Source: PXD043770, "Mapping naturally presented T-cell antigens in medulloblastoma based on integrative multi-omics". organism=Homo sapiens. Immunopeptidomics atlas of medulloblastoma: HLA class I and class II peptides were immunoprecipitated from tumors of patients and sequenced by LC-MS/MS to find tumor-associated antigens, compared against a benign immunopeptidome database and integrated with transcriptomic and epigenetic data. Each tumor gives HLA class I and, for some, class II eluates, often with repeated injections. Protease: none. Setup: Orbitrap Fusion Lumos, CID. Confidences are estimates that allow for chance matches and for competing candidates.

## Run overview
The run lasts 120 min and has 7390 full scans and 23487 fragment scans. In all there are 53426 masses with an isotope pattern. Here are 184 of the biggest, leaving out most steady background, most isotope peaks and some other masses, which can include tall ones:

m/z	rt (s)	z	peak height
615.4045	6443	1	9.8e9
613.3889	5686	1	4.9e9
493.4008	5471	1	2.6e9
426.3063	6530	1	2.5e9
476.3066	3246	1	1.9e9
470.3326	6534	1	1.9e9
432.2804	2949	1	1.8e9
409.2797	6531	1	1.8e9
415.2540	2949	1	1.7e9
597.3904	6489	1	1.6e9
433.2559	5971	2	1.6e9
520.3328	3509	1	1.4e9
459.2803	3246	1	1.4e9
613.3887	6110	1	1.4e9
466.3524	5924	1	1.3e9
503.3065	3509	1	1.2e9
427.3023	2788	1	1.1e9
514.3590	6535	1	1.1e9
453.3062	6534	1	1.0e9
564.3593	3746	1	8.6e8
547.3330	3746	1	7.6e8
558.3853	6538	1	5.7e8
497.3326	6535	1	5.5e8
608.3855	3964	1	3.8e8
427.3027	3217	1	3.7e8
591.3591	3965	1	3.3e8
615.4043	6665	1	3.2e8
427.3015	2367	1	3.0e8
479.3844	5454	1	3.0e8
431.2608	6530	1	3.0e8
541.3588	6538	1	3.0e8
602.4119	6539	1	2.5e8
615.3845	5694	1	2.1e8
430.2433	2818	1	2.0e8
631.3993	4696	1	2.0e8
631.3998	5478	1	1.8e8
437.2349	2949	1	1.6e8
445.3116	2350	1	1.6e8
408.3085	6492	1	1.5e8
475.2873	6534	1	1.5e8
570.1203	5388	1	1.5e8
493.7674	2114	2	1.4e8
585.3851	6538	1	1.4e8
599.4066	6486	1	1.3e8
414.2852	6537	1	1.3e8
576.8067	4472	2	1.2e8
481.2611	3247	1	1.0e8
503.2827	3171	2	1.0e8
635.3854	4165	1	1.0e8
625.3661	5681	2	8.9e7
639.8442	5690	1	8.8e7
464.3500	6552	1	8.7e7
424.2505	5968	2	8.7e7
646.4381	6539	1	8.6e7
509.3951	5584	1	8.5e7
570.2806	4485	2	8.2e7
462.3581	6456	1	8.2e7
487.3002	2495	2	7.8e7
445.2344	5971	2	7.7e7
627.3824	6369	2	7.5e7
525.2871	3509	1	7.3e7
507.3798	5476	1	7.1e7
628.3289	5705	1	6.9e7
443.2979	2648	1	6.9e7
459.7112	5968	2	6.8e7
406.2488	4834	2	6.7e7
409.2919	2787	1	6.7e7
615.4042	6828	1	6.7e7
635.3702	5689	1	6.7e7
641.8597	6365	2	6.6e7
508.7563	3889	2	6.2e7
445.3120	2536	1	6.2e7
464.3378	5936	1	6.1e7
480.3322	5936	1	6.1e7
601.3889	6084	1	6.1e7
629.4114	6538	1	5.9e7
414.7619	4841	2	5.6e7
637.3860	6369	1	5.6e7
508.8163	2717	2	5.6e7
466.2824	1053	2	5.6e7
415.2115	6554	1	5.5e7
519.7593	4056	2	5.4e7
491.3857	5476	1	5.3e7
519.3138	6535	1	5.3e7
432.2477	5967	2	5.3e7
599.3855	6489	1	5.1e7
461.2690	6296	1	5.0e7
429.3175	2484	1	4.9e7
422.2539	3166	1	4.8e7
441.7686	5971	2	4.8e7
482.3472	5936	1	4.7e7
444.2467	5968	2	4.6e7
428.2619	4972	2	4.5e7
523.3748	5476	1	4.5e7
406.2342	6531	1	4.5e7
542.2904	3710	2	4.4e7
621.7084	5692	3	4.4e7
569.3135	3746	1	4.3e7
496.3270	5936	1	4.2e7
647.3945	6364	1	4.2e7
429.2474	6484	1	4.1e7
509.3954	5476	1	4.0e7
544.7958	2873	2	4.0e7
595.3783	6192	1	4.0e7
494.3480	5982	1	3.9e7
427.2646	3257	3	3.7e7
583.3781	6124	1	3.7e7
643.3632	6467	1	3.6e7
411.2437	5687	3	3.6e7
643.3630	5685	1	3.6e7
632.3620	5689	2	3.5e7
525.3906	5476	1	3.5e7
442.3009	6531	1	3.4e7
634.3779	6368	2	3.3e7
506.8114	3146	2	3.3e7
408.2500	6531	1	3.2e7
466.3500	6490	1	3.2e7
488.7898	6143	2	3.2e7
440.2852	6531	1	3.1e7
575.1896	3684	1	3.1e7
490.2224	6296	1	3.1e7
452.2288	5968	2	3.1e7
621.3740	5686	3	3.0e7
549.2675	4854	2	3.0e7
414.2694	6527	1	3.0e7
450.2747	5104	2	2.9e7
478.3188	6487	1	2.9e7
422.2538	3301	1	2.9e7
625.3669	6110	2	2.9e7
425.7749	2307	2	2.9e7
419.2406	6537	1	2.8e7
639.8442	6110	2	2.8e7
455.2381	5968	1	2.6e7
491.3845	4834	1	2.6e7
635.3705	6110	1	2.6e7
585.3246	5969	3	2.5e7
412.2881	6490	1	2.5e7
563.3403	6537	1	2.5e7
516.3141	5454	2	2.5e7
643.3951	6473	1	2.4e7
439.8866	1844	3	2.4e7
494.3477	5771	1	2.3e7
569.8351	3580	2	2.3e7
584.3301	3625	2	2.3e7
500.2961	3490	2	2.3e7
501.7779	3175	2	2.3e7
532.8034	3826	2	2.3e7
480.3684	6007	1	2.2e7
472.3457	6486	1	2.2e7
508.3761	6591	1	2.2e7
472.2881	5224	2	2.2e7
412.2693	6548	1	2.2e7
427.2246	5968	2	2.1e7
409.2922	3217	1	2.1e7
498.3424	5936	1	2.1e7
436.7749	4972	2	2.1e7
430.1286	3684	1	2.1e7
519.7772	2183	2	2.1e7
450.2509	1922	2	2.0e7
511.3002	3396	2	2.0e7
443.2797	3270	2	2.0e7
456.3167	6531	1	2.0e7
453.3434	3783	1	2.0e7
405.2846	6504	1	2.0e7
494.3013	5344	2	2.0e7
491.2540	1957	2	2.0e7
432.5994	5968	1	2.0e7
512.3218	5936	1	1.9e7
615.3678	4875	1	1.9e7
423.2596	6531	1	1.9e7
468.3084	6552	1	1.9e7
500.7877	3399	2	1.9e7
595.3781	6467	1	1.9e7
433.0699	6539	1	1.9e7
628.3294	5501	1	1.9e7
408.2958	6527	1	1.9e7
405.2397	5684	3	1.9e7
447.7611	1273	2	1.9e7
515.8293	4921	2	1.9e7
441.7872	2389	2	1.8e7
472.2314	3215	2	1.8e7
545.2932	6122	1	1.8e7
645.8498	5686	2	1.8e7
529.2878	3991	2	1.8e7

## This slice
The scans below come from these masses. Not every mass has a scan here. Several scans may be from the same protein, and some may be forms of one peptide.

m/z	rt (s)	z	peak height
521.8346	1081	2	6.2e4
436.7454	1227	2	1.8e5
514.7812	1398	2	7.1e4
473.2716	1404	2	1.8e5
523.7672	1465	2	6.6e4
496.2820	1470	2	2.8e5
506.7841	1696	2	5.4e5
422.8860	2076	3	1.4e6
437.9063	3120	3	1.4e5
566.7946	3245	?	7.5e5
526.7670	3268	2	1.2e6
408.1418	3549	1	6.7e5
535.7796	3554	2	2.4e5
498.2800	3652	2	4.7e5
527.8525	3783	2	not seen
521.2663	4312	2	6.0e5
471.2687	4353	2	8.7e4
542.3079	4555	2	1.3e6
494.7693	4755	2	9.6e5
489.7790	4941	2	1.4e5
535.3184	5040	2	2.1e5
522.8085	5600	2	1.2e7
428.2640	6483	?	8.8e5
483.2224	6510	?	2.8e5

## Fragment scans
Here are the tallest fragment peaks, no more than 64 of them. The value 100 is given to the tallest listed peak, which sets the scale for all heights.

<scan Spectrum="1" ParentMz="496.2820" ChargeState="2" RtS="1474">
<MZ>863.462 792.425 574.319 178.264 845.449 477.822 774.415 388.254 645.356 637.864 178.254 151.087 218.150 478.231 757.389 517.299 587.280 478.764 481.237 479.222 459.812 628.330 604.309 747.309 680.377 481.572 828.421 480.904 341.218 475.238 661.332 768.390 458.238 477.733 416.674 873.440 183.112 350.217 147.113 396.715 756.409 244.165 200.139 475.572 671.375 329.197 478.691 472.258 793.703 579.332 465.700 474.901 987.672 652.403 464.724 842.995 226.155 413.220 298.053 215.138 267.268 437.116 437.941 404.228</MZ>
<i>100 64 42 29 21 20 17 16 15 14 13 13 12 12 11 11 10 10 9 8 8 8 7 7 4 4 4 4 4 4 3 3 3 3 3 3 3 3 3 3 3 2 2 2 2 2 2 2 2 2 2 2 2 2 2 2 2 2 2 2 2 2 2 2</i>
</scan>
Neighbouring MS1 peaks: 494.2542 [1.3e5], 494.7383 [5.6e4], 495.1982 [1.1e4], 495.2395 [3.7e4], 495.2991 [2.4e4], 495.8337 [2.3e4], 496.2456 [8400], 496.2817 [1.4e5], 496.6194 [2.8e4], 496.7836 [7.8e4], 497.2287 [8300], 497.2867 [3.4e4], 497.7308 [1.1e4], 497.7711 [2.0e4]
Suggested sequence: KAFQEGIAK, probability 0.99
Protein: Tyrosine-protein kinase BAZ1B (BAZ1B, Q9UIG0)
What each peak is:
- y1, 147.113
- b2-NH3, 183.112
- b2, 200.139
- y2, 218.150
- b3-H2O, 329.197
- y4, 388.254
- y7++, 396.715
- b4-NH3, 458.238
- y5, 517.299
- b5-NH3, 587.280
- b5, 604.309
- y6-NH3, 628.330
- y6, 645.356
- b6, 661.332
- b7-H2O, 756.409
- b7-NH3, 757.389
- b7, 774.415
- y7, 792.425
- b8-NH3, 828.421
- b8, 845.449
- y8, 863.462

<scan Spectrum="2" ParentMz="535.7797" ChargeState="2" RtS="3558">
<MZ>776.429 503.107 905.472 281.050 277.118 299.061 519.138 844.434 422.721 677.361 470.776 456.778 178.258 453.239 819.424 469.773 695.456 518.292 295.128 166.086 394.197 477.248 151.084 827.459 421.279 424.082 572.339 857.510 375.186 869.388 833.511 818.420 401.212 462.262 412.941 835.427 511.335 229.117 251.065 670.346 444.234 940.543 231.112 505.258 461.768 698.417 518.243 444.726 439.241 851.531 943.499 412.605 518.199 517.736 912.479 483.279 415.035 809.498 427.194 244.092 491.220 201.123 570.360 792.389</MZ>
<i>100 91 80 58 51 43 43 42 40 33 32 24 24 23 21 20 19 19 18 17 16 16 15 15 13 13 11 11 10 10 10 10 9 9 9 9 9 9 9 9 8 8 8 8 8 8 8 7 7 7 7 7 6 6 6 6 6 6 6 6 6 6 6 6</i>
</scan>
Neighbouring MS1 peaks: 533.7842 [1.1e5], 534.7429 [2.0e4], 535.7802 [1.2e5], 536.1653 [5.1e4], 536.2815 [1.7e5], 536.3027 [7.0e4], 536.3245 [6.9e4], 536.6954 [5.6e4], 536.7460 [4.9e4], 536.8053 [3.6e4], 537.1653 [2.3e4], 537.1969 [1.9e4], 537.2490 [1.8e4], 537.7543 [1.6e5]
Suggested sequence: ASNKYLVEF, probability 0.99
Protein: Proteasomal ubiquitin receptor ADRM1 (ADRM1, Q16186)
What each peak is:
- y1, 166.086
- y2-H2O, 277.118
- y2, 295.128
- y3, 394.197
- b4, 401.212
- b8-H2O++, 444.234
- b8-NH3++, 444.726
- b8++, 453.239
- y5, 670.346
- b6, 677.361
- b7, 776.429
- b8, 905.472
- y7, 912.479
Another precursor seems to contribute: ITKNIQELL, 2+, precursor 536.32. Ions: b5 570.360, b6 698.417, b7 827.459, y7 857.510, b8 940.543

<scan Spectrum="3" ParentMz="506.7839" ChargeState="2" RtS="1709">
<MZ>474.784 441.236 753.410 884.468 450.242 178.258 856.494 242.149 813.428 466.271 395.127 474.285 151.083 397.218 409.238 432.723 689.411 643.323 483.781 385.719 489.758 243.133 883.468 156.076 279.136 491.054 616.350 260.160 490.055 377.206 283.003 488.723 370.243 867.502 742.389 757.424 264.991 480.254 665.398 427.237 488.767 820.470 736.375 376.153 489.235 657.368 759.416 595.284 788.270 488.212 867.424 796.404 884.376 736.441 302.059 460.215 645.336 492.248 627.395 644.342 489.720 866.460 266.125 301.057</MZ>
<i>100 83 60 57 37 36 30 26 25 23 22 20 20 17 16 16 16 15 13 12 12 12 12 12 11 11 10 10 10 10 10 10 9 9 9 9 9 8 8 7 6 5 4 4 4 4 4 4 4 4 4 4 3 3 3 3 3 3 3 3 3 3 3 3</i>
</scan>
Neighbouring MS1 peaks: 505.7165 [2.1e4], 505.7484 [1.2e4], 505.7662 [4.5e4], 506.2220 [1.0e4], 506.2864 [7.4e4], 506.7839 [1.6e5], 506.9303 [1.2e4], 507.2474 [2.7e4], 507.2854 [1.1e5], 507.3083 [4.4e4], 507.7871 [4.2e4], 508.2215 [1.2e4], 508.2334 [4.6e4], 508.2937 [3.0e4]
Suggested sequence: KAAVM[Oxidation]VHQL, probability 0.99
Protein: Catenin beta-1 (CTNNB1, P35222)
What each peak is:
- y2-H2O, 242.149
- y2-NH3, 243.133
- y2, 260.160
- b4, 370.243
- b7++, 377.206
- y3, 397.218
- b8-NH3++, 432.723
- b8++, 441.236
- p-CH4SO++, 474.784
- b6, 616.350
- y5, 643.323
- b7-CH4SO, 689.411
- b7-NH3, 736.375
- y6, 742.389
- b7, 753.410
- y7-NH3, 796.404
- y7, 813.428
- y8-CH4SO, 820.470
- y8, 884.468

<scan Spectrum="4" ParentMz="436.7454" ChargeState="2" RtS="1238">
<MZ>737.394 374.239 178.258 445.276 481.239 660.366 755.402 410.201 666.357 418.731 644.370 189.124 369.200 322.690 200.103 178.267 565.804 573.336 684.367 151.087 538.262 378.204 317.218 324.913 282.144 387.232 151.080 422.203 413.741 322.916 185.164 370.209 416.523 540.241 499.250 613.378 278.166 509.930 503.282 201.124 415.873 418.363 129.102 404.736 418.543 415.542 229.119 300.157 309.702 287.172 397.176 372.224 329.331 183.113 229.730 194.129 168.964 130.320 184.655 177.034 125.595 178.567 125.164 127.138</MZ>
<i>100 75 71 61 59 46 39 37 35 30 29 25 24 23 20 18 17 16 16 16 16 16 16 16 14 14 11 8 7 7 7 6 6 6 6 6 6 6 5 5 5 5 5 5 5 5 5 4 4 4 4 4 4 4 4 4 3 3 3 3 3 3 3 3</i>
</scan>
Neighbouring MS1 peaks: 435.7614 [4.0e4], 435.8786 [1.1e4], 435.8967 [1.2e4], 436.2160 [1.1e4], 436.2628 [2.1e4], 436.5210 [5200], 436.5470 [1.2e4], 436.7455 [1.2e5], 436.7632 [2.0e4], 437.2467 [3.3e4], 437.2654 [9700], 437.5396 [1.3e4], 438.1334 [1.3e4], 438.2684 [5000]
Suggested sequence: EVAQAGKAV, probability 0.99
Protein: E3 ubiquitin-protein ligase TRIM33 (TRIM33, Q9UPN9)
What each peak is:
- y2, 189.124
- internal AQ, 200.103
- a2, 201.124
- b2, 229.119
- b3-H2O, 282.144
- y6++, 287.172
- b3, 300.157
- y3, 317.218
- y7++, 322.690
- b8-H2O++, 369.200
- internal VAQA, 370.209
- y8++, 372.224
- y4, 374.239
- b8++, 378.204
- b4-H2O, 410.201
- y5, 445.276
- b5-H2O, 481.239
- b5, 499.250
- b6-H2O, 538.262
- y6, 573.336
- y7, 644.370
- b7-H2O, 666.357
- b7, 684.367
- b8-H2O, 737.394
- b8, 755.402

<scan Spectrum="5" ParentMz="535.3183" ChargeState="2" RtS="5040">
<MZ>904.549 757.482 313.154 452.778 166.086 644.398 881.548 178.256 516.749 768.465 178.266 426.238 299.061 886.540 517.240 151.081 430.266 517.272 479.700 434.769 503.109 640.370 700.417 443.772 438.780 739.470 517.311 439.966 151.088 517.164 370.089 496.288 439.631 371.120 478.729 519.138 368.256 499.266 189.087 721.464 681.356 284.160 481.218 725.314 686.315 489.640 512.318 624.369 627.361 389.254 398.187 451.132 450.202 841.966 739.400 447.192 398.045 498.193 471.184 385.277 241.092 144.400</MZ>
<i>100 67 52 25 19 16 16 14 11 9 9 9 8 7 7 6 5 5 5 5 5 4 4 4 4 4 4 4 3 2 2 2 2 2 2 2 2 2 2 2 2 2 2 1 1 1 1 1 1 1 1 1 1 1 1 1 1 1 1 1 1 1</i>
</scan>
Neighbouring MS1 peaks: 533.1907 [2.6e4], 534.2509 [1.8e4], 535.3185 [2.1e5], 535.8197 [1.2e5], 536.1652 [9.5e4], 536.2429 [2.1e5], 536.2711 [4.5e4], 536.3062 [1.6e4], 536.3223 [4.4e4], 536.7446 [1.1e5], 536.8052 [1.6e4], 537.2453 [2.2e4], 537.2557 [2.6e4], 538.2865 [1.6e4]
Suggested sequence: STLKTLLFF, probability 0.99
Protein: Vacuolar ATPase assembly integral membrane protein VMA21 (VMA21, Q3ZAQ7)
What each peak is:
- y1, 166.086
- b2, 189.087
- b3-H2O, 284.160
- y2, 313.154
- y3, 426.238
- b4, 430.266
- b8-H2O++, 443.772
- b8++, 452.778
- y5, 640.370
- b6, 644.398
- b7-H2O, 739.470
- b7, 757.482
- y6, 768.465
- y7, 881.548
- b8-H2O, 886.540
- b8, 904.549

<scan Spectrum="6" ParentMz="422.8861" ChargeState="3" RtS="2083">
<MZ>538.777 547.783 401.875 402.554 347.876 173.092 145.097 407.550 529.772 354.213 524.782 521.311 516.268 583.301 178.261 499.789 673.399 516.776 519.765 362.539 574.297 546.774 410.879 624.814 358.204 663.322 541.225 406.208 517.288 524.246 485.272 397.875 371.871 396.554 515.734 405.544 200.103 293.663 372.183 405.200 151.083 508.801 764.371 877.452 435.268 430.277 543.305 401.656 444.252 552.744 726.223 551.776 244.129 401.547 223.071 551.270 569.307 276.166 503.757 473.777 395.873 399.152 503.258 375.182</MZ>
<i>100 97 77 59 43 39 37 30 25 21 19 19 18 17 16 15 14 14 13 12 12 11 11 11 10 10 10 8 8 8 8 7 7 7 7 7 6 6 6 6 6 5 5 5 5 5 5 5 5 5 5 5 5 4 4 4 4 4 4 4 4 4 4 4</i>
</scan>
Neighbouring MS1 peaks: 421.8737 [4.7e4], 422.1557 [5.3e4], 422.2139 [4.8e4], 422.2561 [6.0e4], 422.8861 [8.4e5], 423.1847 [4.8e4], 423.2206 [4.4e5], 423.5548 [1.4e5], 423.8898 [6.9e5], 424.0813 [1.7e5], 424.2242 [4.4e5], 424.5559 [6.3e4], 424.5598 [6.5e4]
Suggested sequence: unknown

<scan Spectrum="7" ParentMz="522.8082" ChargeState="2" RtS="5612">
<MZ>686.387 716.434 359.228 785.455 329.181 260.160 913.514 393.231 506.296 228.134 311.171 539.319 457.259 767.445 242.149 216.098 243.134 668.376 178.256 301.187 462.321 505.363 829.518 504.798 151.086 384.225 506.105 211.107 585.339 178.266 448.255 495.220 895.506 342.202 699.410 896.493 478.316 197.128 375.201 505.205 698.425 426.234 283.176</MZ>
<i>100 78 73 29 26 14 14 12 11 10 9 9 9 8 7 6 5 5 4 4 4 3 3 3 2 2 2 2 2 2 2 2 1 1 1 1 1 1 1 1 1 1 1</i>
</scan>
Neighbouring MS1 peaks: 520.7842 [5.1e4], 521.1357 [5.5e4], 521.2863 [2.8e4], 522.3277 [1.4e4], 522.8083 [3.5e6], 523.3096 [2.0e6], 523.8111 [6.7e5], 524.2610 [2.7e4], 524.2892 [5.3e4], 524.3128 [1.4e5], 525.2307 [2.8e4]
Suggested sequence: NTIPLFVQL, probability 0.99
Protein: Catenin beta-1 (CTNNB1, P35222) (or a close relative)
What each peak is:
- b2, 216.098
- internal VQ, 228.134
- y2-H2O, 242.149
- y2-NH3, 243.134
- y2, 260.160
- a3, 301.187
- b3-H2O, 311.171
- b3, 329.181
- y3-NH3, 342.202
- y3, 359.228
- internal FVQ, 375.201
- b4, 426.234
- y4, 506.296
- b5, 539.319
- internal PLFVQ, 585.339
- b6-H2O, 668.376
- b6, 686.387
- y6-NH3, 699.410
- y6, 716.434
- b7-H2O, 767.445
- b7, 785.455
- y7, 829.518
- b8-H2O, 895.506
- b8-NH3, 896.493
- b8, 913.514

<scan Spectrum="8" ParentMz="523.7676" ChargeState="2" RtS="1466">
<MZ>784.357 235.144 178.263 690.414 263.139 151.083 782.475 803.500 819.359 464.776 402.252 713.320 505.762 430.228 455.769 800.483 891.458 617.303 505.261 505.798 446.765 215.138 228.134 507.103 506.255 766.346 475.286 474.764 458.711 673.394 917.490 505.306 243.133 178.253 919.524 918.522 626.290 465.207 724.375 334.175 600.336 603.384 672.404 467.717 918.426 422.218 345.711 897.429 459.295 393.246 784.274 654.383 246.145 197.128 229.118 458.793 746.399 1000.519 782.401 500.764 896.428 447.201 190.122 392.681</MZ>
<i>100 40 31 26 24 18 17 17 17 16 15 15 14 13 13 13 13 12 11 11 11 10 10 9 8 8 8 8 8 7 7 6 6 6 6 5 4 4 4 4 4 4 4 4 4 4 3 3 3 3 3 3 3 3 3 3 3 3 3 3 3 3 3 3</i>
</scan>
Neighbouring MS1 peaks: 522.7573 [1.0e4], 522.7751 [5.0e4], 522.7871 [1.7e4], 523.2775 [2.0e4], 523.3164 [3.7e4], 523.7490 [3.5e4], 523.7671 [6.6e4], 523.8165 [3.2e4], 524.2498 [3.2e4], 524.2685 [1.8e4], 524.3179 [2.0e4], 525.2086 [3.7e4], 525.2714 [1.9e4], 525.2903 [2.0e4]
Suggested sequence: KVSDGIYQH, probability 0.90
Protein: Transcription elongation factor SPT6 (SUPT6H, Q7KZ85)
What each peak is:
- b4, 430.228
- y3, 447.201
- b6, 600.336
- y5, 617.303
- y7, 819.359
- b8, 891.458
- y8, 918.426
Another precursor seems to contribute: EIISKTKQV, 2+, precursor 523.32. Ions: b2 243.133, y2 246.145, y4 475.286, y5 603.384, y6 690.414, b7 800.483, y7 803.500

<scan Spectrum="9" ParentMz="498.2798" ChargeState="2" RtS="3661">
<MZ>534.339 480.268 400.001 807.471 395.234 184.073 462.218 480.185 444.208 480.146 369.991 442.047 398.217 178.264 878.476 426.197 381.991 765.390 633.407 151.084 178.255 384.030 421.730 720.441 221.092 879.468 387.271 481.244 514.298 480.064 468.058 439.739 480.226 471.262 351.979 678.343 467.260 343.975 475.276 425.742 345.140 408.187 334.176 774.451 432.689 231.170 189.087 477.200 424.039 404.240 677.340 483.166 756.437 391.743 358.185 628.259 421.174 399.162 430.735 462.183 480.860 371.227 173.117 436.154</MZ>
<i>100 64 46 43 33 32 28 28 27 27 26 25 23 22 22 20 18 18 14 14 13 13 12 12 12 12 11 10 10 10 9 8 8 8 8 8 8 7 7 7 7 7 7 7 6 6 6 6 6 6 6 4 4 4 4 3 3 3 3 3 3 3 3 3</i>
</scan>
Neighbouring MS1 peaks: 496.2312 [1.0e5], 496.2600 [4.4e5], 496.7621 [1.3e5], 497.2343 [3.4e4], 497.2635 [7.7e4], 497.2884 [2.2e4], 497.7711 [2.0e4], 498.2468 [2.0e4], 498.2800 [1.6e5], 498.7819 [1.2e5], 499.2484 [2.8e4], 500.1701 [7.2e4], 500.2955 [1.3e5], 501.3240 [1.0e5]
Suggested sequence: STSSVFRLV, probability 0.99
Protein: Protein ELYS (AHCTF1, Q8WYP5)
What each peak is:
- b2, 189.087
- y2, 231.170
- internal SVF, 334.176
- b4-H2O, 345.140
- y3, 387.271
- y7-H2O++, 395.234
- y7++, 404.240
- b8-H2O++, 430.735
- b8++, 439.739
- b5-H2O, 444.208
- b5, 462.218
- y4, 534.339
- y5, 633.407
- y6, 720.441
- b7, 765.390
- y7, 807.471
- b8, 878.476

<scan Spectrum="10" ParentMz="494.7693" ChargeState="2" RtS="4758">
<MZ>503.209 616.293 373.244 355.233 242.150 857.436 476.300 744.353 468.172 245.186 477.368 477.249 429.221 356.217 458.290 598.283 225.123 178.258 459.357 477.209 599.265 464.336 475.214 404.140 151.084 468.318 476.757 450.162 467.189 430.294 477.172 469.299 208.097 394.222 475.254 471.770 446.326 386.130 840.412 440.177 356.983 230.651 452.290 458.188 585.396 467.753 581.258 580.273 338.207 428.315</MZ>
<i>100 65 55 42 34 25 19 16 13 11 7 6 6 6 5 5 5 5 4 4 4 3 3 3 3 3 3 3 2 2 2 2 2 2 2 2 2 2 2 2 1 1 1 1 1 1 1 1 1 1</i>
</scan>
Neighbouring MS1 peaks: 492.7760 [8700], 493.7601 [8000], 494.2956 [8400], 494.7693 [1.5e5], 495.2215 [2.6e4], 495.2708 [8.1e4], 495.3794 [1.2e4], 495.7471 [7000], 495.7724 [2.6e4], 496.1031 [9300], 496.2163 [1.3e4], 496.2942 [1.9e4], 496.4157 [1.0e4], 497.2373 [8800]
Suggested sequence: DSSNVLQLI, probability 0.99
Protein: Integrin beta-3 (ITGB3, P05106)
What each peak is:
- internal LQ, 242.150
- y2, 245.186
- y3-H2O, 355.233
- y3-NH3, 356.217
- y3, 373.244
- b4-H2O, 386.130
- b4, 404.140
- y4-H2O, 468.318
- y4-NH3, 469.299
- a5, 475.214
- b5, 503.209
- y5, 585.396
- b6-H2O, 598.283
- b6-NH3, 599.265
- b6, 616.293
- b7, 744.353
- b8-NH3, 840.412
- b8, 857.436

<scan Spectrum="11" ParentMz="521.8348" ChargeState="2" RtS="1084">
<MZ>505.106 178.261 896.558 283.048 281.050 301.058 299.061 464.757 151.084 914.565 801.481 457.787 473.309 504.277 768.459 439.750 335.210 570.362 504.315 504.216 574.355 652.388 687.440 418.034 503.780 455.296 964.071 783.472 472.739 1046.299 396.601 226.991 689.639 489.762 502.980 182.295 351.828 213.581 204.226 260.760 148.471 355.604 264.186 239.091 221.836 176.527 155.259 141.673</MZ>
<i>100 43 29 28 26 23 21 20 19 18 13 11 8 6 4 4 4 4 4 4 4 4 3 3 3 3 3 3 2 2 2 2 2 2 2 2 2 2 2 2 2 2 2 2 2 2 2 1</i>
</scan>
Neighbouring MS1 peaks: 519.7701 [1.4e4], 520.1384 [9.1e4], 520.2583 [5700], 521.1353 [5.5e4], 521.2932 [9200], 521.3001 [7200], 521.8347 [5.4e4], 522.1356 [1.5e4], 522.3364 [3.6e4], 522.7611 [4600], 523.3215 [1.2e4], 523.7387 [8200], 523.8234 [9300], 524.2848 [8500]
Suggested sequence: KLNITPTKK, probability 0.99
Protein: Transcription elongation factor SPT6 (SUPT6H, Q7KZ85)
What each peak is:
- y4-H2O, 455.296
- y8++, 457.787
- y4, 473.309
- b5, 570.362
- y5, 574.355
- y6, 687.440
- b7, 768.459
- y7-H2O, 783.472
- y7, 801.481
- b8, 896.558
- y8, 914.565

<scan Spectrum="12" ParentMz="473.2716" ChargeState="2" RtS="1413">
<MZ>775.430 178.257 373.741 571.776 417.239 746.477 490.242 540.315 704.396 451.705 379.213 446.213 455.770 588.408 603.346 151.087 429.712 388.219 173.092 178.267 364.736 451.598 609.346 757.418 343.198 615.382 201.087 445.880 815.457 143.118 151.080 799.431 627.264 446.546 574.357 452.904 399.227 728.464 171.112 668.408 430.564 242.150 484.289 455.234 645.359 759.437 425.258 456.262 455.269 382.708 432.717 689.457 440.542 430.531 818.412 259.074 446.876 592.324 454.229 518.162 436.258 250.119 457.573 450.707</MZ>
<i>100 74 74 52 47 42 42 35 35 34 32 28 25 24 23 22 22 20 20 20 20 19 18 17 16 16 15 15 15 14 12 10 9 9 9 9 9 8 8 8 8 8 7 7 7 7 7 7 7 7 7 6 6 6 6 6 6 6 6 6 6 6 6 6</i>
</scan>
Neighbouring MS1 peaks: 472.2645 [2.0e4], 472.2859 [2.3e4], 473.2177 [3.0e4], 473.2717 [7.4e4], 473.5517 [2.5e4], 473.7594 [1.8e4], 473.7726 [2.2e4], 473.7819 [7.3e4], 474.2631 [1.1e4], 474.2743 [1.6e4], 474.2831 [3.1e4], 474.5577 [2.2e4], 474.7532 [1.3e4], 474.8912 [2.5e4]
Suggested sequence: AVATSQLQK, probability 0.98
Protein: E3 ubiquitin-protein ligase SHPRH (SHPRH, Q149N8)
What each peak is:
- a2, 143.118
- b2, 171.112
- b3, 242.150
- b4, 343.198
- y7-H2O++, 379.213
- y7++, 388.219
- y5, 603.346
- y6, 704.396
- y7-H2O, 757.418
- y7, 775.430
- b8, 799.431
Another precursor seems to contribute: AEGTLSKKL, 2+, precursor 473.78. Ions: b2 201.087, y5 588.408, y6 689.457, y7 746.477, b8 815.457

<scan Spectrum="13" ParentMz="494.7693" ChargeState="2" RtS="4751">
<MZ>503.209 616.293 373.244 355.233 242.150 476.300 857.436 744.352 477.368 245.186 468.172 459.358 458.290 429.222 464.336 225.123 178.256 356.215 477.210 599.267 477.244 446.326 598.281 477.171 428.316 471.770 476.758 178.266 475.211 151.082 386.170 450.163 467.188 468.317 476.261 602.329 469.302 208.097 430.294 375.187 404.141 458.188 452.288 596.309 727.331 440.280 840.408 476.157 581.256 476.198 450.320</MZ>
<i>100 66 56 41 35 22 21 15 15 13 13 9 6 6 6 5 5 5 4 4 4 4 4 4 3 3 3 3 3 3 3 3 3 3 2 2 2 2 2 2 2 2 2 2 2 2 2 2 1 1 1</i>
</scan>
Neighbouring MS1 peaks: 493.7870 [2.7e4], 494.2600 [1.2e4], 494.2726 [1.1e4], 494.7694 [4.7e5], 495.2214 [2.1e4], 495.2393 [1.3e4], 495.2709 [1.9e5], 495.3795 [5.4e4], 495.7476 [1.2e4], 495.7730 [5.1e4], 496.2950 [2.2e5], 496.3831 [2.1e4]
The same precursor as scan 10 and at about the same time. Shared peaks include scan 10's b4, b5, b6, b7, b8, y2 and y3.
Suggested sequence: DSSNVLQLI, probability 0.99
Protein: Integrin beta-3 (ITGB3, P05106)
What each peak is:
- internal LQ, 242.150
- y2, 245.186
- y3-H2O, 355.233
- y3-NH3, 356.215
- y3, 373.244
- b4, 404.141
- y4-H2O, 468.317
- y4-NH3, 469.302
- a5, 475.211
- b5, 503.209
- b6-H2O, 598.281
- b6-NH3, 599.267
- b6, 616.293
- b7-NH3, 727.331
- b7, 744.352
- b8-NH3, 840.408
- b8, 857.436

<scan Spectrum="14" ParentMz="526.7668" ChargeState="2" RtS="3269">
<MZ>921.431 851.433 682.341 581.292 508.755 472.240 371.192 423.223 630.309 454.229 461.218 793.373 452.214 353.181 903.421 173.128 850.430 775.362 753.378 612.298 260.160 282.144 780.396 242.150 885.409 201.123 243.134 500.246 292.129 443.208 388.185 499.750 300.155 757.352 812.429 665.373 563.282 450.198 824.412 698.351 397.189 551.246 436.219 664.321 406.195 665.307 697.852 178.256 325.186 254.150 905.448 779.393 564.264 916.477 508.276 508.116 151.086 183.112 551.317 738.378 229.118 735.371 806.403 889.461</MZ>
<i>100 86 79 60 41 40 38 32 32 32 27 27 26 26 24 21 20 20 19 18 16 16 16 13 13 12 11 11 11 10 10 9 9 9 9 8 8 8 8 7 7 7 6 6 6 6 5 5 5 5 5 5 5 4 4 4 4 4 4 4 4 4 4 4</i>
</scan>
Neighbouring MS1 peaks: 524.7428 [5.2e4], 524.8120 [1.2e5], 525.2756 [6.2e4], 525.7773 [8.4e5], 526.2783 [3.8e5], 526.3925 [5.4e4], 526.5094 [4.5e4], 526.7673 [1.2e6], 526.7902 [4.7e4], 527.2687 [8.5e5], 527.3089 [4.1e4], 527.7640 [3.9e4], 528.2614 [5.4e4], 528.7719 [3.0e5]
Suggested sequence: EVAATGTYQL, probability 0.99
Protein: Nitric oxide synthase 3 (NOS3, P29474)
What each peak is:
- a2, 201.123
- b2, 229.118
- y2-H2O, 242.150
- y2-NH3, 243.134
- y2, 260.160
- b3-H2O, 282.144
- internal YQ, 292.129
- b3, 300.155
- b4-H2O, 353.181
- b4, 371.192
- y3-NH3, 406.195
- y3, 423.223
- internal GTYQ, 450.198
- b5-H2O, 454.229
- b5, 472.240
- y5-H2O, 563.282
- y5-NH3, 564.264
- y5, 581.292
- b7-H2O, 612.298
- b7, 630.309
- y6-NH3, 665.307
- y6, 682.341
- y7-H2O, 735.371
- y7, 753.378
- b8-H2O, 775.362
- b8, 793.373
- y8-H2O, 806.403
- y8, 824.412
- b9-H2O, 903.421
- b9, 921.431

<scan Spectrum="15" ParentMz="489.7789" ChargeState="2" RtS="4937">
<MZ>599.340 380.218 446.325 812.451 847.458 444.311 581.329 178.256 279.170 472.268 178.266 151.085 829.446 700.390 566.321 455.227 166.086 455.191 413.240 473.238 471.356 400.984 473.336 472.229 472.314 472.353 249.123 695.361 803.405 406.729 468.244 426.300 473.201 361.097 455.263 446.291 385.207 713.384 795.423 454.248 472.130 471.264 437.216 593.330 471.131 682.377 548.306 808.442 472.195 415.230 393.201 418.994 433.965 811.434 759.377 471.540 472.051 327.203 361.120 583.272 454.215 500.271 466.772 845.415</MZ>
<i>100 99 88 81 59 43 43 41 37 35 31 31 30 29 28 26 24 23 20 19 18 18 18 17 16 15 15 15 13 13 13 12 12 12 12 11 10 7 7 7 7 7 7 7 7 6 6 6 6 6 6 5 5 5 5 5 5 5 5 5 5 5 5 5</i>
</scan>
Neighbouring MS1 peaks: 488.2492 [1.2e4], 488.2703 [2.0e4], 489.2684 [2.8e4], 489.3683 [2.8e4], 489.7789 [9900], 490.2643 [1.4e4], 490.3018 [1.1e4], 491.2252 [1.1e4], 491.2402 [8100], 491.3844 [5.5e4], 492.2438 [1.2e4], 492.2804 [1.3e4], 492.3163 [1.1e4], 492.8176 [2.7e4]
Suggested sequence: AVIESVTFL, probability 0.99
Protein: Dual E2 ubiquitin-conjugating enzyme/E3 ubiquitin-protein ligase BIRC6 (BIRC6, Q9NR09)
What each peak is:
- y2, 279.170
- y3, 380.218
- b4, 413.240
- b5, 500.271
- y5-H2O, 548.306
- y5, 566.321
- b6-H2O, 581.329
- b6, 599.340
- b7-H2O, 682.377
- y6, 695.361
- b7, 700.390
- y7, 808.442
- b8-H2O, 829.446
- b8, 847.458

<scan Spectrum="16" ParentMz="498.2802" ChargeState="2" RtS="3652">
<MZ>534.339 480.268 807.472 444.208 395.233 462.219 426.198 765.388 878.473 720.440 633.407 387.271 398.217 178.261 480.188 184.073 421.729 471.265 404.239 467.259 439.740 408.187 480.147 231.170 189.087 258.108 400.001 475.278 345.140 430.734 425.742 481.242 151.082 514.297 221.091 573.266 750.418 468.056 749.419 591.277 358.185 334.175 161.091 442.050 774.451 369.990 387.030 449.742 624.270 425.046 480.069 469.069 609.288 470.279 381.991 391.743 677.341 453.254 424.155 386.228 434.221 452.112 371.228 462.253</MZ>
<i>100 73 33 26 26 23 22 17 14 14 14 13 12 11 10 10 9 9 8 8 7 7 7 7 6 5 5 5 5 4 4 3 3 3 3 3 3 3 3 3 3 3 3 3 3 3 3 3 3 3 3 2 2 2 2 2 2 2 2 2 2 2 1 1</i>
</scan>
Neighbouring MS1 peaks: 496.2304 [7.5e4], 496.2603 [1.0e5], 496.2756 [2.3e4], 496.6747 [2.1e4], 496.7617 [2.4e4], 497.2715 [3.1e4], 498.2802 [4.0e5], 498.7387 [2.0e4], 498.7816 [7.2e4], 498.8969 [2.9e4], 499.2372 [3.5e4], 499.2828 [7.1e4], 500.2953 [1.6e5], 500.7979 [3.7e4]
The same precursor as scan 9 and at about the same time. Shared peaks include scan 9's b8++, y2, y3, y4, y5, y6, y7 and y7++.
Suggested sequence: STSSVFRLV, probability 0.99
Protein: Protein ELYS (AHCTF1, Q8WYP5)
What each peak is:
- a2, 161.091
- b2, 189.087
- y2, 231.170
- b3-H2O, 258.108
- internal SVF, 334.175
- b4-H2O, 345.140
- y3, 387.271
- y7-H2O++, 395.233
- y7++, 404.239
- b8-H2O++, 430.734
- a5, 434.221
- b8++, 439.740
- b5-H2O, 444.208
- b5, 462.219
- y4, 534.339
- b6-H2O, 591.277
- b6, 609.288
- y5, 633.407
- y6, 720.440
- b7, 765.388
- y7, 807.472
- b8, 878.473

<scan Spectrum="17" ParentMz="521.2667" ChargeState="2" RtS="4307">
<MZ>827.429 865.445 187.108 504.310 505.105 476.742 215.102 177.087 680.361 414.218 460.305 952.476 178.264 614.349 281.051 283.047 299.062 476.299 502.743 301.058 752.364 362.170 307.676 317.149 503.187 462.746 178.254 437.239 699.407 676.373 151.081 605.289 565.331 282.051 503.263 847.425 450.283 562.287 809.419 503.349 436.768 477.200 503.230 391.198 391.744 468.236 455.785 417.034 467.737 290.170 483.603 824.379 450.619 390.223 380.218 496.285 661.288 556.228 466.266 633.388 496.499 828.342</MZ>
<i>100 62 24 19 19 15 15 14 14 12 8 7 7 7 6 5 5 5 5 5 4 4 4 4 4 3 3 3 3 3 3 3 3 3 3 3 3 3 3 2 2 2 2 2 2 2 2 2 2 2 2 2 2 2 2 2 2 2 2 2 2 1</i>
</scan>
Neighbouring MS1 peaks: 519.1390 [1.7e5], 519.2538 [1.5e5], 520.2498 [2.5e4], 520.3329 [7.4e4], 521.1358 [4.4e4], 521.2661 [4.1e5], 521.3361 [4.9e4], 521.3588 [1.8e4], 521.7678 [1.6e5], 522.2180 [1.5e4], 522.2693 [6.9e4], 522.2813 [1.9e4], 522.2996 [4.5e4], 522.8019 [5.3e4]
Suggested sequence: DVFDKFISA, probability 0.99
Protein: Heat shock 70 kDa protein 12A (HSPA12A, O43301)
What each peak is:
- y2, 177.087
- a2, 187.108
- b2, 215.102
- y3, 290.170
- b3, 362.170
- internal FDK, 391.198
- y7++, 414.218
- y4, 437.239
- b8-H2O++, 467.737
- b8-H2O++ isotope, 468.236
- b8++, 476.742
- b4, 477.200
- y5, 565.331
- b5, 605.289
- y6, 680.361
- b6, 752.364
- y7-H2O, 809.419
- y7, 827.429
- b7, 865.445
- b8, 952.476

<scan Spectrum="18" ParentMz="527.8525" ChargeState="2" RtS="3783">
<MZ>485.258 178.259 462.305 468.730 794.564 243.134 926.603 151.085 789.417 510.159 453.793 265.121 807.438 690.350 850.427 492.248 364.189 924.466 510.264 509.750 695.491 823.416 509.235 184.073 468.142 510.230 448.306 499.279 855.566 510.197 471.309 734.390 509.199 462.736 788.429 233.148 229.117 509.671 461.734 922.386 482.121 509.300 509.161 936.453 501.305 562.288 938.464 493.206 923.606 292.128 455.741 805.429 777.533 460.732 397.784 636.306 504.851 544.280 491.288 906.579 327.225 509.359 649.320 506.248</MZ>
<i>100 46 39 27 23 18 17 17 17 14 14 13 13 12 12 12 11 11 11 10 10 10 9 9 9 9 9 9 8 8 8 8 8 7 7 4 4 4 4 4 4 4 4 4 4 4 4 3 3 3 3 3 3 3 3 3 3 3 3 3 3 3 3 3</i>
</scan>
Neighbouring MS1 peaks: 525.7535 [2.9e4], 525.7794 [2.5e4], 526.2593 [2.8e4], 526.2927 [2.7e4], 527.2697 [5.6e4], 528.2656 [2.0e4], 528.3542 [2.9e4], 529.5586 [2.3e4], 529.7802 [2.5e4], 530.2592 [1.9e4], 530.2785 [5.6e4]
Suggested sequence: KALRLLVEL, probability 0.99
Protein: Phosphatidylinositol 3,4,5-trisphosphate-dependent Rac exchanger 1 protein (PREX1, Q8TCU6)
What each peak is:
- y2-H2O, 243.134
- b7++, 397.784
- b8-NH3++, 453.793
- b8++, 462.305
- b6, 695.491
- b7-NH3, 777.533
- b7, 794.564
- y7, 855.566
- b8-NH3, 906.579
- b8, 923.606
- y8, 926.603

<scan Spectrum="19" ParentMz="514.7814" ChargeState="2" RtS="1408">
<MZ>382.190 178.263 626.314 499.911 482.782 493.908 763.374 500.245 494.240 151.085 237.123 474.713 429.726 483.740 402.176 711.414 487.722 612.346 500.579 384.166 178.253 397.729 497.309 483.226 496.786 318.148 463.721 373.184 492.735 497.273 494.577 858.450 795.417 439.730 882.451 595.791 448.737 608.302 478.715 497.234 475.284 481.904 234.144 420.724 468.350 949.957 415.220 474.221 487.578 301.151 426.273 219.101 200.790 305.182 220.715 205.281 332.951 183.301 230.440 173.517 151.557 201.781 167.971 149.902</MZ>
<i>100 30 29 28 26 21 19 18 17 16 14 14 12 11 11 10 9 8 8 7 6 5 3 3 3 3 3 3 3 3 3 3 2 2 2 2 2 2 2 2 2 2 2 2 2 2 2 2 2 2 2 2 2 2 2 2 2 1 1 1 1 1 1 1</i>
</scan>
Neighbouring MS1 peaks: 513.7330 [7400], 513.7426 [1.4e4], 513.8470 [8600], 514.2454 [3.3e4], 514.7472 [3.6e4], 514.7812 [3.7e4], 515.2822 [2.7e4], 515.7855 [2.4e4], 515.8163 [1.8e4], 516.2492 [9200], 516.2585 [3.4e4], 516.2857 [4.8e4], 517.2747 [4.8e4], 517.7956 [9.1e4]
Suggested sequence: AVM[Oxidation]VHQLSK, probability 0.90
Protein: Catenin beta-1 (CTNNB1, P35222)
What each peak is:
- y2, 234.144
- b3, 318.148
- y7-CH4SO++, 397.729
- y7-H2O++, 420.724
- y7++, 429.726
- y4, 475.284
- p-CH4SO++, 482.782
- y5, 612.346
- y6, 711.414
- b7, 795.417
- y7, 858.450
- b8, 882.451

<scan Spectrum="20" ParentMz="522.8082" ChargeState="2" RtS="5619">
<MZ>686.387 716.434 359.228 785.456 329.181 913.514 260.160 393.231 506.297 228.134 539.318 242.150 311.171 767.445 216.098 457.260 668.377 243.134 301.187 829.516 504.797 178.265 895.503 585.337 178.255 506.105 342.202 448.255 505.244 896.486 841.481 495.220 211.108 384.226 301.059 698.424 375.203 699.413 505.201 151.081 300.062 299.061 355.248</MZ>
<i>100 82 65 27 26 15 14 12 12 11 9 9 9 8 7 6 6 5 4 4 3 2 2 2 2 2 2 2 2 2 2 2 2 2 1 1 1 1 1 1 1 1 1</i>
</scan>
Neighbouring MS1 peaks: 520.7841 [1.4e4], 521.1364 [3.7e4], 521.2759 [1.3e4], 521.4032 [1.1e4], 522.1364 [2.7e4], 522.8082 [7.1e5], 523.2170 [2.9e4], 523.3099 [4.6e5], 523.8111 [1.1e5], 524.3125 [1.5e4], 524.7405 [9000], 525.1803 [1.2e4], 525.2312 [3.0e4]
The same precursor as scan 7 and at about the same time. The peaks in common include that scan's b6, b7, b8, y2, y3, y4, y6 and y7.
Suggested sequence: NTIPLFVQL, probability 0.99
Protein: Catenin beta-1 (CTNNB1, P35222) (or a close relative)
What each peak is:
- b2, 216.098
- internal VQ, 228.134
- y2-H2O, 242.150
- y2-NH3, 243.134
- y2, 260.160
- a3, 301.187
- b3-H2O, 311.171
- b3, 329.181
- y3-NH3, 342.202
- y3, 359.228
- internal FVQ, 375.203
- y4, 506.297
- b5, 539.318
- internal PLFVQ, 585.337
- b6-H2O, 668.377
- b6, 686.387
- y6-NH3, 699.413
- y6, 716.434
- b7-H2O, 767.445
- b7, 785.456
- y7, 829.516
- b8-H2O, 895.503
- b8-NH3, 896.486
- b8, 913.514

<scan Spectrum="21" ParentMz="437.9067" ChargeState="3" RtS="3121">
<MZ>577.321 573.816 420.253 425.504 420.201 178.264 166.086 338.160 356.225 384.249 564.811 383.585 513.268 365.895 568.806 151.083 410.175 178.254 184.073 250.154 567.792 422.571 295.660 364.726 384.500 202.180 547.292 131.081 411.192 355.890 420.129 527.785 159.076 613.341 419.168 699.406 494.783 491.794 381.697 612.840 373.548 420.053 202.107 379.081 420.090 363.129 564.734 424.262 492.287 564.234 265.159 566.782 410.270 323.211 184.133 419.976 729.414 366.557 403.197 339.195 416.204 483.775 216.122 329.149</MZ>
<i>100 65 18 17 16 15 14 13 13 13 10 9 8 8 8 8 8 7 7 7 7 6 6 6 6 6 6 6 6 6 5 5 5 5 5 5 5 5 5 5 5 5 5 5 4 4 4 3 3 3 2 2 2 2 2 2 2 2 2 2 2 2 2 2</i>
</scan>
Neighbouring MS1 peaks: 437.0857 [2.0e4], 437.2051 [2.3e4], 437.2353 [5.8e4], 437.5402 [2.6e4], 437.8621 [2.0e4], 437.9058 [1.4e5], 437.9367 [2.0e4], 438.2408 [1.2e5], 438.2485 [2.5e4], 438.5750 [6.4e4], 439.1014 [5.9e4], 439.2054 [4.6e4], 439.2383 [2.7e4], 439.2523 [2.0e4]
Suggested sequence: SAVKAELRQYF, probability 0.99
Protein: Serine/threonine-protein phosphatase 2A 65 kDa regulatory subunit A alpha isoform (PPP2R1A, P30153)
What each peak is:
- a2, 131.081
- b2, 159.076
- y1, 166.086
- y2, 329.149
- b9-NH3++, 483.775
- b9++, 492.287
- y8++, 527.785
- b10-H2O++, 564.811
- y9-NH3++, 568.806
- b10++, 573.816
- y9++, 577.321
- y10++, 612.840
- y10++ isotope, 613.341
- b7, 699.406

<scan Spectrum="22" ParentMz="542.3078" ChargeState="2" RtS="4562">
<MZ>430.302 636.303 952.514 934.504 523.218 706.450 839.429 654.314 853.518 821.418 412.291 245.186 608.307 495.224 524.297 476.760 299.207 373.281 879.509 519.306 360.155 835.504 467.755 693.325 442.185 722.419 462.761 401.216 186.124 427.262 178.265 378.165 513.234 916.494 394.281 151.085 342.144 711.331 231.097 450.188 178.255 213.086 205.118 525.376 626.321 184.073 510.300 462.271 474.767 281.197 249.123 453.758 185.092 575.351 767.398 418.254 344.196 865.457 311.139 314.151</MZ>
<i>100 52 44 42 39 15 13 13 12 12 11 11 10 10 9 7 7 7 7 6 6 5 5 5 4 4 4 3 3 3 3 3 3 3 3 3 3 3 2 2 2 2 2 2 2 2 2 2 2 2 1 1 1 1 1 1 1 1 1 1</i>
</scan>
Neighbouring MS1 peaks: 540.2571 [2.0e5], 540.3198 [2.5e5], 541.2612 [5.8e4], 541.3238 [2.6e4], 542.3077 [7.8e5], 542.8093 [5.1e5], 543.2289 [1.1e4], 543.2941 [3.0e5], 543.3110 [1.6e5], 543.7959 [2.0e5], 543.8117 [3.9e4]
Suggested sequence: ETFYIGKLI, probability 0.99
Protein: Transcription elongation factor SPT6 (SUPT6H, Q7KZ85)
What each peak is:
- internal GK, 186.124
- b2-H2O, 213.086
- b2, 231.097
- y2, 245.186
- internal TF, 249.123
- internal IGK, 299.207
- internal FY, 311.139
- b3-H2O, 360.155
- y3, 373.281
- b3, 378.165
- y4-H2O, 412.291
- y7++, 427.262
- y4, 430.302
- internal YIGK, 462.271
- b8-H2O++, 467.755
- b8++, 476.760
- b4-H2O, 523.218
- a5, 626.321
- b5-H2O, 636.303
- b5, 654.314
- b6-H2O, 693.325
- y6, 706.450
- b6, 711.331
- b7-H2O, 821.418
- b7, 839.429
- y7, 853.518
- b8-H2O, 934.504
- b8, 952.514

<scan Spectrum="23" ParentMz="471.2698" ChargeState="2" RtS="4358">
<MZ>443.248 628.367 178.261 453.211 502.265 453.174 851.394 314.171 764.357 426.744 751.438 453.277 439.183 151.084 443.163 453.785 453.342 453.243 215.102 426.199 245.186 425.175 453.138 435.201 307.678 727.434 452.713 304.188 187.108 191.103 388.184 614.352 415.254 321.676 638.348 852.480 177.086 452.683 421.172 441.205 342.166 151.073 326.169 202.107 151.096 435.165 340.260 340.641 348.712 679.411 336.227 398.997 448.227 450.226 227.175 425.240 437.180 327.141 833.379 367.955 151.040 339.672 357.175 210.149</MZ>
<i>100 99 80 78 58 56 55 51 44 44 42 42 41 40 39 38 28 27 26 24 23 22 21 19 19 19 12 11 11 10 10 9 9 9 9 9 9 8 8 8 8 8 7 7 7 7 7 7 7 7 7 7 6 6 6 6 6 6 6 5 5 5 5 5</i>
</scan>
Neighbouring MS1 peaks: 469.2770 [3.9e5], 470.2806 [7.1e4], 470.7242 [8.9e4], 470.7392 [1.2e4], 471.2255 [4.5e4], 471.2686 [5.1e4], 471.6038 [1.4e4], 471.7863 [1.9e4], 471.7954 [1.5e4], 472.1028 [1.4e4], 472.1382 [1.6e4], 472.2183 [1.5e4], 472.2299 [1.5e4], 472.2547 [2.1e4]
Suggested sequence: DVVPINITA, probability 0.99
Protein: NHS-like protein 1 (NHSL1, Q5SYE7)
What each peak is:
- a2, 187.108
- y2, 191.103
- b2, 215.102
- y3, 304.188
- b3, 314.171
- y6, 628.367
- b6, 638.348
- y7, 727.434
- b7, 751.438
- b8, 852.480

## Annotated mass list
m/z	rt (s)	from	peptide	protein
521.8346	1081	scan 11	KLNITPTKK	SUPT6H
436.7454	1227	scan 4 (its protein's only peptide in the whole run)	EVAQAGKAV	TRIM33 (rests on one peptide)
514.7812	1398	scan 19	AVM[Oxidation]VHQLSK	CTNNB1
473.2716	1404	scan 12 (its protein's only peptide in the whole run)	AVATSQLQK	SHPRH (rests on one peptide)
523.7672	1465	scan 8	KVSDGIYQH	SUPT6H
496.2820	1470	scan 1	KAFQEGIAK	BAZ1B
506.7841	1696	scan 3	KAAVM[Oxidation]VHQL	CTNNB1
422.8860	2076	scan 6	not assigned	-
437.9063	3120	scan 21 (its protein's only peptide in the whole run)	SAVKAELRQYF	PPP2R1A (rests on one peptide)
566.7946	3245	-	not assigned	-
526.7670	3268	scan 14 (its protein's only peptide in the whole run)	EVAATGTYQL	NOS3 (rests on one peptide)
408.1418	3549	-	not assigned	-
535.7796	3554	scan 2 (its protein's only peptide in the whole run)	ASNKYLVEF	ADRM1 (rests on one peptide)
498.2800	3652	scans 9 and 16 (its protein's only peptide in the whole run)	STSSVFRLV	AHCTF1 (rests on one peptide)
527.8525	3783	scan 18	KALRLLVEL	PREX1
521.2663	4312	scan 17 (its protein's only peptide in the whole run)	DVFDKFISA	HSPA12A (rests on one peptide)
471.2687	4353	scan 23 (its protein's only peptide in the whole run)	DVVPINITA	NHSL1 (rests on one peptide)
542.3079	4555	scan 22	ETFYIGKLI	SUPT6H
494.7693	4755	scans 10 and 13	DSSNVLQLI	ITGB3
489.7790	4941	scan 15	AVIESVTFL	BIRC6
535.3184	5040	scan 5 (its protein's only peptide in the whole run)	STLKTLLFF	VMA21 (rests on one peptide)
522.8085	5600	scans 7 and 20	NTIPLFVQL	CTNNB1 (or a close relative)
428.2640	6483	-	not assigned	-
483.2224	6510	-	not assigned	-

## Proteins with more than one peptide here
- Scans 3, 7, 19 and 20: 3 peptides of Catenin beta-1 (CTNNB1, P35222). These scans cover residues 170-180 and 594-602 of its 781 residues. 1 of the peptides could also come from a close relative.
- Scans 8, 11 and 22: 3 peptides of Transcription elongation factor SPT6 (SUPT6H, Q7KZ85). These scans cover residues 615-623, 1159-1167 and 1372-1380 of its 1726 residues.